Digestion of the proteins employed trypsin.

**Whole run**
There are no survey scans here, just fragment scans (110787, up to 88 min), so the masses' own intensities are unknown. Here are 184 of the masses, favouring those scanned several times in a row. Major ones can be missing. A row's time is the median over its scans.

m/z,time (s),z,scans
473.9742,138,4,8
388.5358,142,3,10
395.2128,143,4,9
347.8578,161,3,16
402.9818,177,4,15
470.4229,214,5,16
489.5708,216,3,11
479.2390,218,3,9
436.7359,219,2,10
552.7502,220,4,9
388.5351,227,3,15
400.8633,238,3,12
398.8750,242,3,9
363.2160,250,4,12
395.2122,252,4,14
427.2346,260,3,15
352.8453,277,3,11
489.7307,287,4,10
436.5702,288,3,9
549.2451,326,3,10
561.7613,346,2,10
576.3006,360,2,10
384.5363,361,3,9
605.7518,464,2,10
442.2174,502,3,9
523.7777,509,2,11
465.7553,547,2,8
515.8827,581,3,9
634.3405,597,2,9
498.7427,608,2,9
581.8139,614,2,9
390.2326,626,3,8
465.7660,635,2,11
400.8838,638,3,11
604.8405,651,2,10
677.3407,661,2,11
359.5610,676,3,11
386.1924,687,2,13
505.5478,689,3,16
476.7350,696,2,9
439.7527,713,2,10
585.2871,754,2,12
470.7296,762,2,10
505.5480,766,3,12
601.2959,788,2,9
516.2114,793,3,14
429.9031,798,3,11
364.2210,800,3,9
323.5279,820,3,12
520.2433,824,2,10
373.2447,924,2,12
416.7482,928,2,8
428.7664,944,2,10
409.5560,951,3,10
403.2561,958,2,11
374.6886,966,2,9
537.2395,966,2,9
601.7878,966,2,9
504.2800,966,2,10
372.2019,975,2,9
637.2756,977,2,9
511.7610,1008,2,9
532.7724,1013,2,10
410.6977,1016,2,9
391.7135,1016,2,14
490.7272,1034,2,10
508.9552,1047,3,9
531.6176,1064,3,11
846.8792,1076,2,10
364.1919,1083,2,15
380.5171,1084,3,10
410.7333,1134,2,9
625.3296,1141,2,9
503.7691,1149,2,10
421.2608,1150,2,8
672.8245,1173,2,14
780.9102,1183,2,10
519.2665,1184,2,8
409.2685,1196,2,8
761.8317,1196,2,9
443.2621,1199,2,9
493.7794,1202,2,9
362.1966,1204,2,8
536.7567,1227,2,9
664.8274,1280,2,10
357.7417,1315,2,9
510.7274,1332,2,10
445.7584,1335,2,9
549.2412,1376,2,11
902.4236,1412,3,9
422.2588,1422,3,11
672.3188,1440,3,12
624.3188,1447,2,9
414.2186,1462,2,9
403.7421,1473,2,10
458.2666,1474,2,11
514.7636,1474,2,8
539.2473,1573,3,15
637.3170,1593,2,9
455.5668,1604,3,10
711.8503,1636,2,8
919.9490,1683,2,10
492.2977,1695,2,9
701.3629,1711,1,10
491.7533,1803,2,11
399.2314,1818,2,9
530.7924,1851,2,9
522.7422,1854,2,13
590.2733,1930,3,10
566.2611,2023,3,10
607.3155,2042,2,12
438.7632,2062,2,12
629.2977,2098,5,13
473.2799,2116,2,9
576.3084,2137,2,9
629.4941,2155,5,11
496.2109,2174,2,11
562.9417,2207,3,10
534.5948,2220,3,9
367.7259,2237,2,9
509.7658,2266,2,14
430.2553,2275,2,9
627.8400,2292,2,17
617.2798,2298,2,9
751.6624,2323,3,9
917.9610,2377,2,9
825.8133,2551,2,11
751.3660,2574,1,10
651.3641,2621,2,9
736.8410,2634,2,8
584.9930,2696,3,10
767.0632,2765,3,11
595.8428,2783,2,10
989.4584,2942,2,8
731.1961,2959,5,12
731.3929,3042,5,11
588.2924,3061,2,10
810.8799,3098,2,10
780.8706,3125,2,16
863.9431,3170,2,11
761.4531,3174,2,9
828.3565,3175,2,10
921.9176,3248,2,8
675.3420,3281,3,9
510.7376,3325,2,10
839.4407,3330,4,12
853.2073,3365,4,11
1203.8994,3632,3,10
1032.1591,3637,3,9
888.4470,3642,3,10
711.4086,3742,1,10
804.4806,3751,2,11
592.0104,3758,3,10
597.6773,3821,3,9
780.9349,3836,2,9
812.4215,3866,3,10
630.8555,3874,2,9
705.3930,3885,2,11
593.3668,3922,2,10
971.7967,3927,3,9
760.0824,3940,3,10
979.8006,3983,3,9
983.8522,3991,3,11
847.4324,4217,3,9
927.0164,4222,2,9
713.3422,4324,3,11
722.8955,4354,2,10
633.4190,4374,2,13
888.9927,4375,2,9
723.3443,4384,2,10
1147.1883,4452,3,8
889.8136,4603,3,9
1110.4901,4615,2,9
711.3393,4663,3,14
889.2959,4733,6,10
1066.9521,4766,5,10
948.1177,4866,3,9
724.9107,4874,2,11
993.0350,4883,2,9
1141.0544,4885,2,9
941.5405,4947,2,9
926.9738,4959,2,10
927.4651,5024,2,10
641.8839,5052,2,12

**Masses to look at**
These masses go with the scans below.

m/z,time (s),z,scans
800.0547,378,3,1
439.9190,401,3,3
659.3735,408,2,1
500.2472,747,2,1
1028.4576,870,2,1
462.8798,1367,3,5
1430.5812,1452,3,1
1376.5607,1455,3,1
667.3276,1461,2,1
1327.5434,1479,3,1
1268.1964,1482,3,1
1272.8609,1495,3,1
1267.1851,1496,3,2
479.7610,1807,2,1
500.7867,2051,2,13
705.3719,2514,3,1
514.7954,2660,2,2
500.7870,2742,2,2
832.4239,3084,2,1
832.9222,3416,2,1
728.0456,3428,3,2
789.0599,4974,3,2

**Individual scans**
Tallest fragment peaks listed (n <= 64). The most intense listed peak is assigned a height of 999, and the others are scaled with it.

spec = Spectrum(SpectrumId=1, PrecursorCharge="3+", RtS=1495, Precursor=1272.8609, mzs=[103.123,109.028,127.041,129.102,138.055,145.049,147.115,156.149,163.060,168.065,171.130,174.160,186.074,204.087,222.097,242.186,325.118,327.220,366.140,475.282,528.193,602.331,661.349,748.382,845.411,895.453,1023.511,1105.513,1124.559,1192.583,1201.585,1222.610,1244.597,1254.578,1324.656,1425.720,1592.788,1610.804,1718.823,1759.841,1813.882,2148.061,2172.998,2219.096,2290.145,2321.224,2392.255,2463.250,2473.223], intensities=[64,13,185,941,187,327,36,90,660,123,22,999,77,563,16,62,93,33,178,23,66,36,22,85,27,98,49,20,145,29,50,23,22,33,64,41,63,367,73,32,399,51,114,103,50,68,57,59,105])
Proposed peptide: NATSLTQFSADSLQK carrying about 2206 Da of N-glycan of unsettled composition - 90%
Marked peaks:
  129.102 y(1)-H2O
  138.055 HexNAc fragment
  147.115 y(1)
  168.065 HexNAc-2H2O
  186.074 HexNAc-H2O
  204.087 HexNAc
  366.140 HexHexNAc
  475.282 y(4)
  528.193 Hex2HexNAc
  661.349 y(6)
  748.382 y(7)
  845.411 b(8)-H2O
  895.453 y(8)
  1023.511 y(9)
  1124.559 y(10)
  1425.720 y(13)
  1610.804 Y0
  1813.882 Y1

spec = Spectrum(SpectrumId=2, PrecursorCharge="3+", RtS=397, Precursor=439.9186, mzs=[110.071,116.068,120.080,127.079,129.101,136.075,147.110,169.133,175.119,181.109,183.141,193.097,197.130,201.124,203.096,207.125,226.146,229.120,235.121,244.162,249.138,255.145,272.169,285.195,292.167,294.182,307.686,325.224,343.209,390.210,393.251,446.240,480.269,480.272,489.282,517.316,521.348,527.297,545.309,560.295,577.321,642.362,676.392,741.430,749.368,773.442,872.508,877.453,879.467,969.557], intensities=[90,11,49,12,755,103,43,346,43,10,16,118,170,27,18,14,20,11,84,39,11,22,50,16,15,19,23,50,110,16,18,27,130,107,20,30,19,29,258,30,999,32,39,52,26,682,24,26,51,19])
Proposed peptide: GYKPVPVPHAPR - 99%
Marked peaks:
  110.071 imm H
  136.075 imm Y
  169.133 int PV-CO
  175.119 y(1)
  193.097 a(2)
  197.130 int PV
  207.125 int PH-CO
  235.121 int PH
  255.145 y(2)-NH3
  272.169 y(2)
  292.167 int YK
  294.182 int PVP
  325.224 int KPV
  343.209 y(3)
  393.251 int PVPV
  446.240 b(4)
  480.269 y(4)
  517.316 a(5)
  527.297 b(5)-H2O
  545.309 b(5)
  560.295 y(5)-NH3
  577.321 y(5)
  642.362 b(6)
  676.392 y(6)
  741.430 b(7)
  773.442 y(7)
  872.508 y(8)
  969.557 y(9)

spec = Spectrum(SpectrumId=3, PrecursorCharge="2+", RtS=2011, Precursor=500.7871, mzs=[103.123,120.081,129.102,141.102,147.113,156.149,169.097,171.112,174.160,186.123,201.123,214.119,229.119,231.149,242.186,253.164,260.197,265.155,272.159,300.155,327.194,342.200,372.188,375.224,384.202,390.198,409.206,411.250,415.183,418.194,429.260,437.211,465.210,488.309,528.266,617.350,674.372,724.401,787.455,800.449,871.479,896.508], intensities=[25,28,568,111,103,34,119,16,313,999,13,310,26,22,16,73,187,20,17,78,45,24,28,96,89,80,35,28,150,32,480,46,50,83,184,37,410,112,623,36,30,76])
Proposed peptide: NVIGEIDIK - 99%
Marked peaks:
  129.102 y(1)-H2O
  147.113 y(1)
  171.112 int IG
  186.123 a(2)
  201.123 int ID-CO
  214.119 b(2)
  229.119 int ID
  242.186 y(2)-H2O
  260.197 y(2)
  300.155 int IGE
  342.200 int IDI
  375.224 y(3)
  415.183 int GEID
  488.309 y(4)
  617.350 y(5)
  674.372 y(6)
  787.455 y(7)

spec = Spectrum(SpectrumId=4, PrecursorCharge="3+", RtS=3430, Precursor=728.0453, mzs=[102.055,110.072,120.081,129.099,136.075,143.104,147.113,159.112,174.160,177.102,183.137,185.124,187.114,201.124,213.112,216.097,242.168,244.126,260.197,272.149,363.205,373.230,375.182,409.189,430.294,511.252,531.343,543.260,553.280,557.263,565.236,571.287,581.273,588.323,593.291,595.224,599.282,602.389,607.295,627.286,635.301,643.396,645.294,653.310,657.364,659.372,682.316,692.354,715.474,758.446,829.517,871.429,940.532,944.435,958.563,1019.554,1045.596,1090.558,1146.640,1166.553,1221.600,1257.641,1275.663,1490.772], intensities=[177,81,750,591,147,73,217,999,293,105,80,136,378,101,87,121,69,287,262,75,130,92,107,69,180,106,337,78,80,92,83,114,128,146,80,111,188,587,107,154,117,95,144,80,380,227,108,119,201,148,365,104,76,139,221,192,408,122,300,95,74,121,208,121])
Proposed peptide: SVGFSTLSQETSENLATGILK - 99%
Marked peaks:
  102.055 imm E
  120.081 imm F
  147.113 y(1)
  159.112 a(2)
  201.124 int LS
  216.097 int SQ
  244.126 b(3)
  260.197 y(2)
  531.343 y(5)
  602.389 y(6)
  692.354 b(7)
  715.474 y(7)
  829.517 y(8)
  958.563 y(9)
  1045.596 y(10)
  1146.640 y(11)
  1275.663 y(12)
  1490.772 y(14)

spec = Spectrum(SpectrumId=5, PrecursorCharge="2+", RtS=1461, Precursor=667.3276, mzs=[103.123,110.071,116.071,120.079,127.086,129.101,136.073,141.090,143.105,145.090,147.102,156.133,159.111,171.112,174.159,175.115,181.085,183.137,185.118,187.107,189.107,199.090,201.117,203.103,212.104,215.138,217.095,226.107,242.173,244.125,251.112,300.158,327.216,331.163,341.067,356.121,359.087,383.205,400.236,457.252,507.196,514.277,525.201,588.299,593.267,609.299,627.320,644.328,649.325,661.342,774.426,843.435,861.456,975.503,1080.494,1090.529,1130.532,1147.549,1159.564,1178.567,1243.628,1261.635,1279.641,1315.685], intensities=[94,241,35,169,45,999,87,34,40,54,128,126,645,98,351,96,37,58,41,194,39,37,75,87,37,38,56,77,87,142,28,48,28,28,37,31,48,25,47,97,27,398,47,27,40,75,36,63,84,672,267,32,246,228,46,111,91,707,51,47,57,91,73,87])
Proposed peptide: SVGDNSLFGGPQR - 99%
Marked peaks:
  120.079 imm F
  159.111 a(2)
  187.107 b(2)
  212.104 int GGP
  244.125 b(3)
  383.205 y(3)-NH3
  400.236 y(3)
  457.252 y(4)
  514.277 y(5)
  661.342 y(6)
  774.426 y(7)
  843.435 y(8)-H2O
  861.456 y(8)
  975.503 y(9)
  1090.529 y(10)
  1130.532 y(11)-NH3
  1147.549 y(11)

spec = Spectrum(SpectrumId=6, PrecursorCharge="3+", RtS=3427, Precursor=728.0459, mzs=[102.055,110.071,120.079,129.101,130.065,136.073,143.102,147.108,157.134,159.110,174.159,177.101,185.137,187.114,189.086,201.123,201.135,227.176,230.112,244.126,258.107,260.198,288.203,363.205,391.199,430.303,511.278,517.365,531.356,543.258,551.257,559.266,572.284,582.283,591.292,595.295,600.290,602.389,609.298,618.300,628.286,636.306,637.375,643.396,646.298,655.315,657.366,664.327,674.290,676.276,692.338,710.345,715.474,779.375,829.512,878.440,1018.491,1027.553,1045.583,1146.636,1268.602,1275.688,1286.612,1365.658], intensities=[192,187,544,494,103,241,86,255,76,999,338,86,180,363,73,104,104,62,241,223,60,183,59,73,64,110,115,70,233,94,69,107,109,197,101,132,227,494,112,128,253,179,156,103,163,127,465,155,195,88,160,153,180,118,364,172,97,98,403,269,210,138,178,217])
The same precursor as scan 4 and at about the same time. The peaks in common include scan 4's y(2), y(5), y(6), y(7), y(8), y(10), y(11) and y(12).
Proposed peptide: SVGFSTLSQETSENLATGILK - 99%
Marked peaks:
  102.055 imm E
  120.079 imm F
  129.101 y(1)-H2O
  159.110 a(2)
  230.112 int ATG
  244.126 b(3)
  260.198 y(2)
  363.205 a(4)
  391.199 b(4)
  430.303 y(4)
  531.356 y(5)
  602.389 y(6)
  715.474 y(7)
  829.512 y(8)
  1018.491 b(10)-H2O
  1045.583 y(10)
  1146.636 y(11)
  1275.688 y(12)

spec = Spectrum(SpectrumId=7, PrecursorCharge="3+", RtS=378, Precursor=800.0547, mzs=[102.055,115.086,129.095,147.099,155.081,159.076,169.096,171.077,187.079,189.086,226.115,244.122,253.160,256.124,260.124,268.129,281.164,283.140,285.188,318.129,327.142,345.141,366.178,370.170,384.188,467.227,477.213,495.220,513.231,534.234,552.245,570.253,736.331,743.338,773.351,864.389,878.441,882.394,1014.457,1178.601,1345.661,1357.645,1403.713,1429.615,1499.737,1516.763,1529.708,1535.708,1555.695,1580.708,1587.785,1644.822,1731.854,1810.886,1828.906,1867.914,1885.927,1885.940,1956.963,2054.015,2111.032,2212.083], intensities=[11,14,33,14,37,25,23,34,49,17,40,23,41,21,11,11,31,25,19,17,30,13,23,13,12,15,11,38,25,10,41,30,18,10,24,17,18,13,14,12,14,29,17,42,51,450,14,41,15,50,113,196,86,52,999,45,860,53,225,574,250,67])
Proposed peptide: GETGPAGPSGAP[+15.9949]GPAGSRGPP[+15.9949]GPQGPR - 60%
Marked peaks:
  102.055 imm E
  155.081 int GP
  159.076 a(2)
  169.096 int PA
  171.077 int P[+15.9949]G
  260.124 a(3)
  268.129 int P[+15.9949]GP
  283.140 int GPQ
  345.141 b(4)
  467.227 int PAGPSG
  495.220 b(6)-H2O
  513.231 b(6)
  552.245 b(7)-H2O
  570.253 b(7)
  736.331 b(9)-H2O
  864.389 b(11)-H2O
  878.441 y(9)
  882.394 b(11)
  1178.601 y(12)
  1403.713 y(15)
  1499.737 y(16)-NH3
  1516.763 y(16)
  1587.785 y(17)
  1644.822 y(18)
  1731.854 y(19)
  1810.886 y(20)-H2O
  1828.906 y(20)
  1867.914 y(21)-H2O
  1885.927 y(21)
  1956.963 y(22)
  2054.015 y(23)
  2111.032 y(24)
  2212.083 y(25)

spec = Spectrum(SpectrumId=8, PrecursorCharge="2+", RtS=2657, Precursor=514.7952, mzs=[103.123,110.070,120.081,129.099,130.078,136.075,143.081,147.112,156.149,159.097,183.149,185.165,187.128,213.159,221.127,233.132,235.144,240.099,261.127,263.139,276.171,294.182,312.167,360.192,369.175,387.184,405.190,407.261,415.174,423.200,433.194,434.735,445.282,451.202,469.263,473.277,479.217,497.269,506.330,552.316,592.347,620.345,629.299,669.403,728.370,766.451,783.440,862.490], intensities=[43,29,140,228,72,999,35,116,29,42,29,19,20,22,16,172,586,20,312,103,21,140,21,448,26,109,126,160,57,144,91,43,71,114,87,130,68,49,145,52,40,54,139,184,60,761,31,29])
Proposed peptide: VYPYVIFK - 50%; VYPYVLFK - 50%
The sequence fits with Ile and with Leu.
Marked peaks for the first candidate:
  120.081 imm F
  136.075 imm Y
  147.112 y(1)
  185.165 int VI-CO
  213.159 int VI
  235.144 a(2)
  263.139 b(2)
  276.171 y(2)-H2O
  294.182 y(2)
  360.192 b(3)
  407.261 y(3)
  473.277 int PYVI
  506.330 y(4)
  620.345 int PYVIF
  669.403 y(5)
  766.451 y(6)

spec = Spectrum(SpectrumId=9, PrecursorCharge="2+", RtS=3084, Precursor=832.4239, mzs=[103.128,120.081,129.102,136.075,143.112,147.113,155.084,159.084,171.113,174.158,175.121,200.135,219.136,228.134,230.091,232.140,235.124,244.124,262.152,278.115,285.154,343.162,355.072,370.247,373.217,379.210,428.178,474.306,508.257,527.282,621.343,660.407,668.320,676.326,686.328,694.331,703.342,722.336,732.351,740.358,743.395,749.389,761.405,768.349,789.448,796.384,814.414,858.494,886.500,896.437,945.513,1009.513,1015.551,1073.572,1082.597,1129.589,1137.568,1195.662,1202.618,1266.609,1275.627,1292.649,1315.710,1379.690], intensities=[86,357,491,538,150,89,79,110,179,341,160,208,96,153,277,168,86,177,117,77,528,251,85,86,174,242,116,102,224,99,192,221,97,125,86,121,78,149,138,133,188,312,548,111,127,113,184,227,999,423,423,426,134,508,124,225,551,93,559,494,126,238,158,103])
Proposed peptide: VANLEQLM[+15.9949]QLEFGR - 99%
Marked peaks:
  120.081 imm F
  171.113 b(2)
  175.121 y(1)
  232.140 y(2)
  285.154 b(3)
  379.210 y(3)
  508.257 y(4)
  527.282 b(5)
  621.343 y(5)
  749.389 y(6)
  896.437 y(7)
  945.513 y(8)-CH4SO
  1009.513 y(8)
  1073.572 y(9)-CH4SO
  1137.568 y(9)
  1202.618 y(10)-CH4SO
  1266.609 y(10)
  1379.690 y(11)

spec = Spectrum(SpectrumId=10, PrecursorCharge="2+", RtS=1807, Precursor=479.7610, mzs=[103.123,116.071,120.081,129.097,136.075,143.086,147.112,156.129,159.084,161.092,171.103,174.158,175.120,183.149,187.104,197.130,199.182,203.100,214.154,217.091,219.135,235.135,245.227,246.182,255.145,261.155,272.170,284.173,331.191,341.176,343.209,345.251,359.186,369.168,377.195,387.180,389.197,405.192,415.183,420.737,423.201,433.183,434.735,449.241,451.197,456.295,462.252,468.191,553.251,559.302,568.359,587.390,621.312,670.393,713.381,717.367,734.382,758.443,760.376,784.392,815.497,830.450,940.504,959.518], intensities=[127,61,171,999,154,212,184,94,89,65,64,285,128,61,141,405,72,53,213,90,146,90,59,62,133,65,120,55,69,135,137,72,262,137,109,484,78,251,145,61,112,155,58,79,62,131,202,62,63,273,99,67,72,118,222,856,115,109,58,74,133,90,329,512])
Proposed peptide: QIGTCLAPR - 99%
Marked peaks:
  175.120 y(1)
  214.154 a(2)
  255.145 y(2)-NH3
  272.170 y(2)
  343.209 y(3)
  359.186 y(7)++
  456.295 y(4)
  559.302 y(5)
  717.367 y(7)
  784.392 b(8)
  830.450 y(8)

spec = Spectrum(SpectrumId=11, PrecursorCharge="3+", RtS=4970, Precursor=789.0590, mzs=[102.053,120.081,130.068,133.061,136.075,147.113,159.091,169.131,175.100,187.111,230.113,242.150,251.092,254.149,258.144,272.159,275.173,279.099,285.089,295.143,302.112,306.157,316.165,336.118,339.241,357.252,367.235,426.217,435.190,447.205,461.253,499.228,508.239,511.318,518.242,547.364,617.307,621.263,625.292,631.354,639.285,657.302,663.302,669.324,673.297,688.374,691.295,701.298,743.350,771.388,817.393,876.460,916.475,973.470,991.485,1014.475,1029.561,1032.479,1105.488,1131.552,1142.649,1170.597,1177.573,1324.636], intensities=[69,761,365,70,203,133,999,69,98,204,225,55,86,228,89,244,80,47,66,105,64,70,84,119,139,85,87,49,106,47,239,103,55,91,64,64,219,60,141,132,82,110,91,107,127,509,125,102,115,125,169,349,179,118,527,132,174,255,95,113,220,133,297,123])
Proposed peptide: LGTIPSQWSAFWDSTGGLWQK - 99%
Marked peaks:
  120.081 imm F
  147.113 y(1)
  159.091 imm W
  254.149 b(3)-H2O
  258.144 y(2)-NH3
  272.159 b(3)
  275.173 y(2)
  302.112 int WD
  367.235 b(4)-H2O
  461.253 y(3)
  499.228 int PSQW
  631.354 y(5)
  657.302 int PSQWSA
  688.374 y(6)
  876.460 y(8)
  973.470 y(9)-H2O
  991.485 y(9)
  1170.597 b(11)-H2O
  1177.573 y(10)
  1324.636 y(11)

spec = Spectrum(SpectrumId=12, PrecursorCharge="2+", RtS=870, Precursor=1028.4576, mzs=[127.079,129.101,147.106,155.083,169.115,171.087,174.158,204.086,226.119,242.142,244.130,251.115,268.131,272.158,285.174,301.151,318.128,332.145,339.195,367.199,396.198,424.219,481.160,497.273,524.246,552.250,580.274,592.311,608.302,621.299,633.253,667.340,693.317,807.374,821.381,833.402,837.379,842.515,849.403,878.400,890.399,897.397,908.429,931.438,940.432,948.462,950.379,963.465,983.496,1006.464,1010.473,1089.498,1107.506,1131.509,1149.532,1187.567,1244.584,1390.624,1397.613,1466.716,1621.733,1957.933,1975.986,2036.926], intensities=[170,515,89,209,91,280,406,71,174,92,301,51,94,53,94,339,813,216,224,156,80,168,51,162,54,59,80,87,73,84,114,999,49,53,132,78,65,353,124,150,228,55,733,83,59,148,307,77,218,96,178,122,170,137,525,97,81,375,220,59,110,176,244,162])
Proposed peptide: no confident match

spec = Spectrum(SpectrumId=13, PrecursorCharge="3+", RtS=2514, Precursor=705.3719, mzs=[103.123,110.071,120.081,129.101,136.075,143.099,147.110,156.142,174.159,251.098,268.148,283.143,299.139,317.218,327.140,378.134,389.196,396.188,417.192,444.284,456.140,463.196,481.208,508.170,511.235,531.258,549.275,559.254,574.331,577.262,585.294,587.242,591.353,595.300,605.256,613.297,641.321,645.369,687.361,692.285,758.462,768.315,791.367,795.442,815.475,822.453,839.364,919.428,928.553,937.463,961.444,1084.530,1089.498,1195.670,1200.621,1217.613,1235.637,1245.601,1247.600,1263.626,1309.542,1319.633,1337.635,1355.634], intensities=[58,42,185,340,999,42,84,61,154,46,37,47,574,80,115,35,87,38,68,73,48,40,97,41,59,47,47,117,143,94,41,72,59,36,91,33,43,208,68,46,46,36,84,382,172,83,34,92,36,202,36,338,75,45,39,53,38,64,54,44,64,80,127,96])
Proposed peptide: GAP[+15.9949]GPQGPP[+15.9949]GAP[+15.9949]GPLGIAGLTGAR - 30%
Marked peaks:
  299.139 b(4)
  396.188 b(5)
  574.331 y(6)
  645.369 y(7)
  791.367 b(9)
  815.475 y(9)
  919.428 b(11)
  928.553 y(10)
  1089.498 b(13)
  1195.670 y(13)

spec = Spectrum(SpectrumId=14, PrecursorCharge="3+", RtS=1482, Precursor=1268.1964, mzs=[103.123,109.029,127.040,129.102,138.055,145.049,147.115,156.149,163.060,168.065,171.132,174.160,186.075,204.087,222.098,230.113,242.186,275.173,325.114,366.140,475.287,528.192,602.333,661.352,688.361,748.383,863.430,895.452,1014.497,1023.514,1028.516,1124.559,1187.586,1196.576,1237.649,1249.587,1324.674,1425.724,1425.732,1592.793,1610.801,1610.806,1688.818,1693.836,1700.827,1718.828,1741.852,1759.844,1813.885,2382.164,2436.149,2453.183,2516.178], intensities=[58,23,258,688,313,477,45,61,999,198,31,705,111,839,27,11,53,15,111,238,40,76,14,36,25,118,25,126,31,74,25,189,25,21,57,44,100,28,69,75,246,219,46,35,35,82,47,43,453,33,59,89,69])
Proposed peptide: N[+2190.7932]ATSLTQFSADSLQK selected as M+1 - 90%
Marked peaks:
  129.102 y(1)-H2O
  138.055 HexNAc fragment
  147.115 y(1)
  168.065 HexNAc-2H2O
  186.075 HexNAc-H2O
  204.087 HexNAc
  230.113 int TQ
  275.173 y(2)
  366.140 HexHexNAc
  475.287 y(4)
  528.192 Hex2HexNAc
  661.352 y(6)
  748.383 y(7)
  863.430 b(8)
  895.452 y(8)
  1023.514 y(9)
  1124.559 y(10)
  1237.649 y(11)
  1324.674 y(12)
  1425.724 y(13)
  1610.801 Y0
  1813.885 Y1

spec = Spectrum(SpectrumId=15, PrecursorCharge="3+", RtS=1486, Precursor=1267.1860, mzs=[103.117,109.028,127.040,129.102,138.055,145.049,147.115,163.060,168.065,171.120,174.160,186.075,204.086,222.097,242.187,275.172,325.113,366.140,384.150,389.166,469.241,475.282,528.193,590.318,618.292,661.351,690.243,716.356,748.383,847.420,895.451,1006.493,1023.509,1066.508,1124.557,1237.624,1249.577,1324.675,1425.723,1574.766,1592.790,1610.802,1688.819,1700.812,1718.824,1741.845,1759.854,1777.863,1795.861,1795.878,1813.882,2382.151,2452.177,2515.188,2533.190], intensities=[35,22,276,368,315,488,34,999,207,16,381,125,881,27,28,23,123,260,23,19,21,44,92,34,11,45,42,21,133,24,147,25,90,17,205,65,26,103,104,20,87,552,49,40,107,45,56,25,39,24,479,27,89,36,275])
Proposed peptide: N[+2188.7398]ATSLTQFSADSLQK - 90%
Marked peaks:
  129.102 y(1)-H2O
  138.055 HexNAc fragment
  147.115 y(1)
  168.065 HexNAc-2H2O
  186.075 HexNAc-H2O
  204.086 HexNAc
  275.172 y(2)
  366.140 HexHexNAc
  469.241 b(5)-H2O
  475.282 y(4)
  528.193 Hex2HexNAc
  590.318 y(5)
  661.351 y(6)
  716.356 b(7)
  748.383 y(7)
  895.451 y(8)
  1006.493 y(9)-NH3
  1023.509 y(9)
  1124.557 y(10)
  1324.675 y(12)
  1425.723 y(13)
  1610.802 Y0
  1813.882 Y1

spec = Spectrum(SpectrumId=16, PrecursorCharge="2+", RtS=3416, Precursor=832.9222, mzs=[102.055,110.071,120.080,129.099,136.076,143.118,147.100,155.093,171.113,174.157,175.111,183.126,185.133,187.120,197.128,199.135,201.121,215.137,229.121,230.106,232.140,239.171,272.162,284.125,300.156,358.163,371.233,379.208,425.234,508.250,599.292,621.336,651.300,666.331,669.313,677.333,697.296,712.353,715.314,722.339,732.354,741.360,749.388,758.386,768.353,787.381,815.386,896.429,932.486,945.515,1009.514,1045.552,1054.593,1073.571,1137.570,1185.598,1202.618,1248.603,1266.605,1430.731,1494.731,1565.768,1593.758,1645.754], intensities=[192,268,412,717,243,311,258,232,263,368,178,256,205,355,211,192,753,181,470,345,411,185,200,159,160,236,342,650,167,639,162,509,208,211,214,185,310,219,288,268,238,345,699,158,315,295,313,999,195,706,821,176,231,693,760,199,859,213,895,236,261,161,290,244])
Relative to scan 9, the neutral mass is about 1.00 Da heavier. Recurring here: scan 9's y(3), y(4), y(5), y(6), y(7), y(8), y(9) and y(10).
Proposed peptide: VAN[+0.9840]LEQLM[+15.9949]QLEFGR - 98%
Marked peaks:
  102.055 imm E
  120.080 imm F
  143.118 a(2)
  171.113 b(2)
  232.140 y(2)
  300.156 int AN[+0.9840]L
  358.163 int N[+0.9840]LE
  379.208 y(3)
  508.250 y(4)
  621.336 y(5)
  749.388 y(6)
  896.429 y(7)
  945.515 y(8)-CH4SO
  1009.514 y(8)
  1073.571 y(9)-CH4SO
  1137.570 y(9)
  1202.618 y(10)-CH4SO
  1248.603 y(10)-H2O
  1266.605 y(10)
  1430.731 y(12)-CH4SO
  1494.731 y(12)
  1565.768 y(13)

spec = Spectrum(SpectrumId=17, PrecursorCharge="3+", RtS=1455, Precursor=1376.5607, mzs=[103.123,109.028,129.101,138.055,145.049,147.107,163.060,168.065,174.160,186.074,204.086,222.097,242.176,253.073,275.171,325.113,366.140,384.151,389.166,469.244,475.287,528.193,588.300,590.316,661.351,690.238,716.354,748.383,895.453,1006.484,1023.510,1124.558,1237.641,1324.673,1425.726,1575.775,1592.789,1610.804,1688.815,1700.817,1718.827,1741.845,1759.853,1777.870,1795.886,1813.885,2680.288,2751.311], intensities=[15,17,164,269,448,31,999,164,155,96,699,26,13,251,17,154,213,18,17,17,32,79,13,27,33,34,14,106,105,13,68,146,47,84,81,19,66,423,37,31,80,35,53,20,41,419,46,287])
Proposed peptide: NATSLTQFSADSLQK plus an N-glycan near 2515 Da; its composition is open, taking the precursor as the M+2 isotope peak - 90%
Marked peaks:
  129.101 y(1)-H2O
  138.055 HexNAc fragment
  168.065 HexNAc-2H2O
  186.074 HexNAc-H2O
  204.086 HexNAc
  275.171 y(2)
  366.140 HexHexNAc
  469.244 b(5)-H2O
  475.287 y(4)
  528.193 Hex2HexNAc
  588.300 b(6)
  590.316 y(5)
  661.351 y(6)
  716.354 b(7)
  748.383 y(7)
  895.453 y(8)
  1006.484 y(9)-NH3
  1023.510 y(9)
  1124.558 y(10)
  1237.641 y(11)
  1324.673 y(12)
  1425.726 y(13)
  1610.804 Y0
  1813.885 Y1

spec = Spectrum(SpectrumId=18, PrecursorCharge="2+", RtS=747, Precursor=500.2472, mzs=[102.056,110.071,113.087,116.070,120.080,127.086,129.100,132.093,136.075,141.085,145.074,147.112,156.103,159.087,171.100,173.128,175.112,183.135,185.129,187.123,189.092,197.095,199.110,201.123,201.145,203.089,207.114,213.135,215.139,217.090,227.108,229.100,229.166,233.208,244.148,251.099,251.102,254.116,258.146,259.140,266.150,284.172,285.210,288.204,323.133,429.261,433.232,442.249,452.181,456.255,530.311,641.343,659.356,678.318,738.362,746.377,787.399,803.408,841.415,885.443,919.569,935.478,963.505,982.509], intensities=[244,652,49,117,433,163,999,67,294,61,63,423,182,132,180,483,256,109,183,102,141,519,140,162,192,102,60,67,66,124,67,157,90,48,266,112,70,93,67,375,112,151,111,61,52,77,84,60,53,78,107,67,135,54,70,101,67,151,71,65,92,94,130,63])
Proposed peptide: VN[-17.0265]GSEFVHK - 75%
Marked peaks:
  102.056 imm E
  110.071 imm H
  120.080 imm F
  147.112 y(1)
  197.095 b(2)
  254.116 b(3)
  284.172 y(2)
  323.133 b(4)-H2O
  452.181 b(5)-H2O
  530.311 y(4)
  641.343 y(5)-H2O
  659.356 y(5)
  746.377 y(6)
  803.408 y(7)

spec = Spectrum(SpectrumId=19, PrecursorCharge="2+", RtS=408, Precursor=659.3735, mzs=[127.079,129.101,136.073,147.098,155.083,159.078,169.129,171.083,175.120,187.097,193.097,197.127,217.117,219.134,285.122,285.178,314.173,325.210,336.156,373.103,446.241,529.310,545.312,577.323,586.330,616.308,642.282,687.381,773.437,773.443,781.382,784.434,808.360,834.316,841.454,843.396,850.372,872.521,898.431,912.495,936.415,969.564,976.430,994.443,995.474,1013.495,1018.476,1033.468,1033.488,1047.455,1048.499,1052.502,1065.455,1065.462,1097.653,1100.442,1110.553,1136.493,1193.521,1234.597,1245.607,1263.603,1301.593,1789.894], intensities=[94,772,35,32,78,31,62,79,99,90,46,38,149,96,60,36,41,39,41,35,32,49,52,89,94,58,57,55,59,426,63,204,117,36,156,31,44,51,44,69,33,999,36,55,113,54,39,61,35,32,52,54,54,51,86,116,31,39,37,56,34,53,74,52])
The same neutral mass as scan 2, at another charge and at about the same time. Recurring here: scan 2's b(4), b(5), y(1), y(5), y(7), y(8) and y(9).
Proposed peptide: GYKPVPVPHAPR - 99%
Marked peaks:
  136.073 imm Y
  175.120 y(1)
  193.097 a(2)
  446.241 b(4)
  545.312 b(5)
  577.323 y(5)
  773.443 y(7)
  872.521 y(8)
  969.564 y(9)
  1097.653 y(10)

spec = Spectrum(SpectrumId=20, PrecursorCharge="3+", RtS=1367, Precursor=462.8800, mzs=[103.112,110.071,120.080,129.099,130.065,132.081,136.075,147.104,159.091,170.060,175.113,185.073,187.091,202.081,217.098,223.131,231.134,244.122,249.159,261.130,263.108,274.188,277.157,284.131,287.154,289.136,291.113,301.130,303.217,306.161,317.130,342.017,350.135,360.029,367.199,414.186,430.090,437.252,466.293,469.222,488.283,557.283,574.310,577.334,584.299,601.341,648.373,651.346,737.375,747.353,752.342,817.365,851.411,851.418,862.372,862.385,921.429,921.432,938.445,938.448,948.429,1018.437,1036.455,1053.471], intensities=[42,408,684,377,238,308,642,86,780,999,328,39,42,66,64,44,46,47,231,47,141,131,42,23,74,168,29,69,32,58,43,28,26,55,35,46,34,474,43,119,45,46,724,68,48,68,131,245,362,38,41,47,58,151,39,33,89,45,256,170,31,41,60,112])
Proposed peptide: WFDSNYHYVR - 99%
Marked peaks:
  110.071 imm H
  120.080 imm F
  136.075 imm Y
  159.091 imm W
  202.081 int SN
  274.188 y(2)
  301.130 int YH
  306.161 a(2)
  350.135 int FDS
  437.252 y(3)
  557.283 y(4)-NH3
  574.310 y(4)
  737.375 y(5)
  851.418 y(6)
  921.429 y(7)-NH3
  938.448 y(7)
  1036.455 y(8)-NH3
  1053.471 y(8)

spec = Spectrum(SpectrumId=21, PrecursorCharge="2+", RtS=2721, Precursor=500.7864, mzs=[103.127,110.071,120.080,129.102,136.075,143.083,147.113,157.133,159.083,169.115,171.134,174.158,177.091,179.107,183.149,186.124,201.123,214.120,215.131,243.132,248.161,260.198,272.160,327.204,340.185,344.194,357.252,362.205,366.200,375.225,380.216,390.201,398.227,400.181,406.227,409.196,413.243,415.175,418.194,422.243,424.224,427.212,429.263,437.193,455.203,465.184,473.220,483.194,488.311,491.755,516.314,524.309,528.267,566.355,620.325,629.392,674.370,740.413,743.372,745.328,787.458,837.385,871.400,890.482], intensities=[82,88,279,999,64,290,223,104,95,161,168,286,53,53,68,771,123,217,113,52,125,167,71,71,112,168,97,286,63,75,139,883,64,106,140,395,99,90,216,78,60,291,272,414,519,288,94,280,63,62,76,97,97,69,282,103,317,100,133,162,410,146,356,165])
The same precursor as scan 3, but 12 min later. Shared peaks include that scan's b(2), y(1), y(2), y(3), y(4), y(6) and y(7).
Proposed peptide: NVIGEIDIK - 99%
Marked peaks:
  129.102 y(1)-H2O
  147.113 y(1)
  186.124 a(2)
  214.120 b(2)
  260.198 y(2)
  327.204 b(3)
  375.225 y(3)
  488.311 y(4)
  674.370 y(6)
  787.458 y(7)

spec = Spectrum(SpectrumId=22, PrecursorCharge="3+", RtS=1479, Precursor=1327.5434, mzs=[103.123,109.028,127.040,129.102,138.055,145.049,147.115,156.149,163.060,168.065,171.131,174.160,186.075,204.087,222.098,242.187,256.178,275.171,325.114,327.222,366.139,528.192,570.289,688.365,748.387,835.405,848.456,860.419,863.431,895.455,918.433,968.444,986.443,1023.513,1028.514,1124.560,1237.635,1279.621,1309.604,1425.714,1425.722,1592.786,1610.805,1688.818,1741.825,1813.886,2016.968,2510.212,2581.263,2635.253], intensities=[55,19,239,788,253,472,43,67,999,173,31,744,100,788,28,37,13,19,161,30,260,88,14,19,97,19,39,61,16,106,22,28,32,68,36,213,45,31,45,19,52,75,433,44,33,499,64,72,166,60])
Proposed peptide: NATSLTQFSADSLQK, glycosylated (about 2368 Da of glycan, composition uncertain), taking the precursor as the M+2 isotope peak - 90%
Marked peaks:
  129.102 y(1)-H2O
  138.055 HexNAc fragment
  147.115 y(1)
  168.065 HexNAc-2H2O
  186.075 HexNAc-H2O
  204.087 HexNAc
  275.171 y(2)
  366.139 HexHexNAc
  528.192 Hex2HexNAc
  570.289 b(6)-H2O
  748.387 y(7)
  863.431 b(8)
  895.455 y(8)
  1023.513 y(9)
  1124.560 y(10)
  1237.635 y(11)
  1425.722 y(13)
  1610.805 Y0
  1813.886 Y1
  2016.968 Y2

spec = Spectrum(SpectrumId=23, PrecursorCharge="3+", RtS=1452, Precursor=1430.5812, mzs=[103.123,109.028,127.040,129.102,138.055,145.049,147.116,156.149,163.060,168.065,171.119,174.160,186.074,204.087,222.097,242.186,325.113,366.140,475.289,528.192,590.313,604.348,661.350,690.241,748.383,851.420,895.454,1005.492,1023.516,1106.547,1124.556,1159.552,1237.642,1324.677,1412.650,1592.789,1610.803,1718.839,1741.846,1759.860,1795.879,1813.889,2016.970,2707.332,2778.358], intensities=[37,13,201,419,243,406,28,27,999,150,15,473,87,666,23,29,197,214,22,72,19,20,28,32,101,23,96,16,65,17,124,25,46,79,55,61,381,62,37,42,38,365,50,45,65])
Proposed peptide: NATSLTQFSADSLQK plus an N-glycan near 2677 Da; its composition is open, taking the precursor as the M+2 isotope peak - 90%
Marked peaks:
  129.102 y(1)-H2O
  138.055 HexNAc fragment
  147.116 y(1)
  168.065 HexNAc-2H2O
  186.074 HexNAc-H2O
  204.087 HexNAc
  366.140 HexHexNAc
  475.289 y(4)
  528.192 Hex2HexNAc
  590.313 y(5)
  661.350 y(6)
  748.383 y(7)
  895.454 y(8)
  1005.492 y(9)-H2O
  1023.516 y(9)
  1106.547 y(10)-H2O
  1124.556 y(10)
  1237.642 y(11)
  1324.677 y(12)
  1610.803 Y0
  1813.889 Y1
  2016.970 Y2

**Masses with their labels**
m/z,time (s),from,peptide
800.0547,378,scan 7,GETGPAGPSGAP[+15.9949]GPAGSRGPP[+15.9949]GPQGPR (uncertain)
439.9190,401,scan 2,GYKPVPVPHAPR
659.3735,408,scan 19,GYKPVPVPHAPR
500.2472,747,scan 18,VN[-17.0265]GSEFVHK (uncertain)
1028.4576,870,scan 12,no label
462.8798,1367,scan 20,WFDSNYHYVR
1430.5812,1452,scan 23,"NATSLTQFSADSLQK with an N-glycan of about 2677 Da, composition not settled, taking the precursor as the M+2 isotope peak"
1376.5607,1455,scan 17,"NATSLTQFSADSLQK carrying about 2515 Da of N-glycan of unsettled composition, taking the precursor as the M+2 isotope peak"
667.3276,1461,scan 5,SVGDNSLFGGPQR
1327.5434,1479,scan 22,"NATSLTQFSADSLQK with an N-glycan of about 2368 Da, composition not settled, taking the precursor as the M+2 isotope peak"
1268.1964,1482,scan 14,N[+2190.7932]ATSLTQFSADSLQK selected as M+1
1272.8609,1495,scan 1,NATSLTQFSADSLQK carrying about 2206 Da of N-glycan of unsettled composition
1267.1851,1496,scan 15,N[+2188.7398]ATSLTQFSADSLQK
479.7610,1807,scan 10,QIGTCLAPR
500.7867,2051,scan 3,NVIGEIDIK
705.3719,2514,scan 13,GAP[+15.9949]GPQGPP[+15.9949]GAP[+15.9949]GPLGIAGLTGAR (only a guess)
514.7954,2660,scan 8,VYPYVIFK (I or L uncertain)
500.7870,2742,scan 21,NVIGEIDIK
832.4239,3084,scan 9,VANLEQLM[+15.9949]QLEFGR
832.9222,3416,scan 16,VAN[+0.9840]LEQLM[+15.9949]QLEFGR
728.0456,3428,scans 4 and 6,SVGFSTLSQETSENLATGILK
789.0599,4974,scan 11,LGTIPSQWSAFWDSTGGLWQK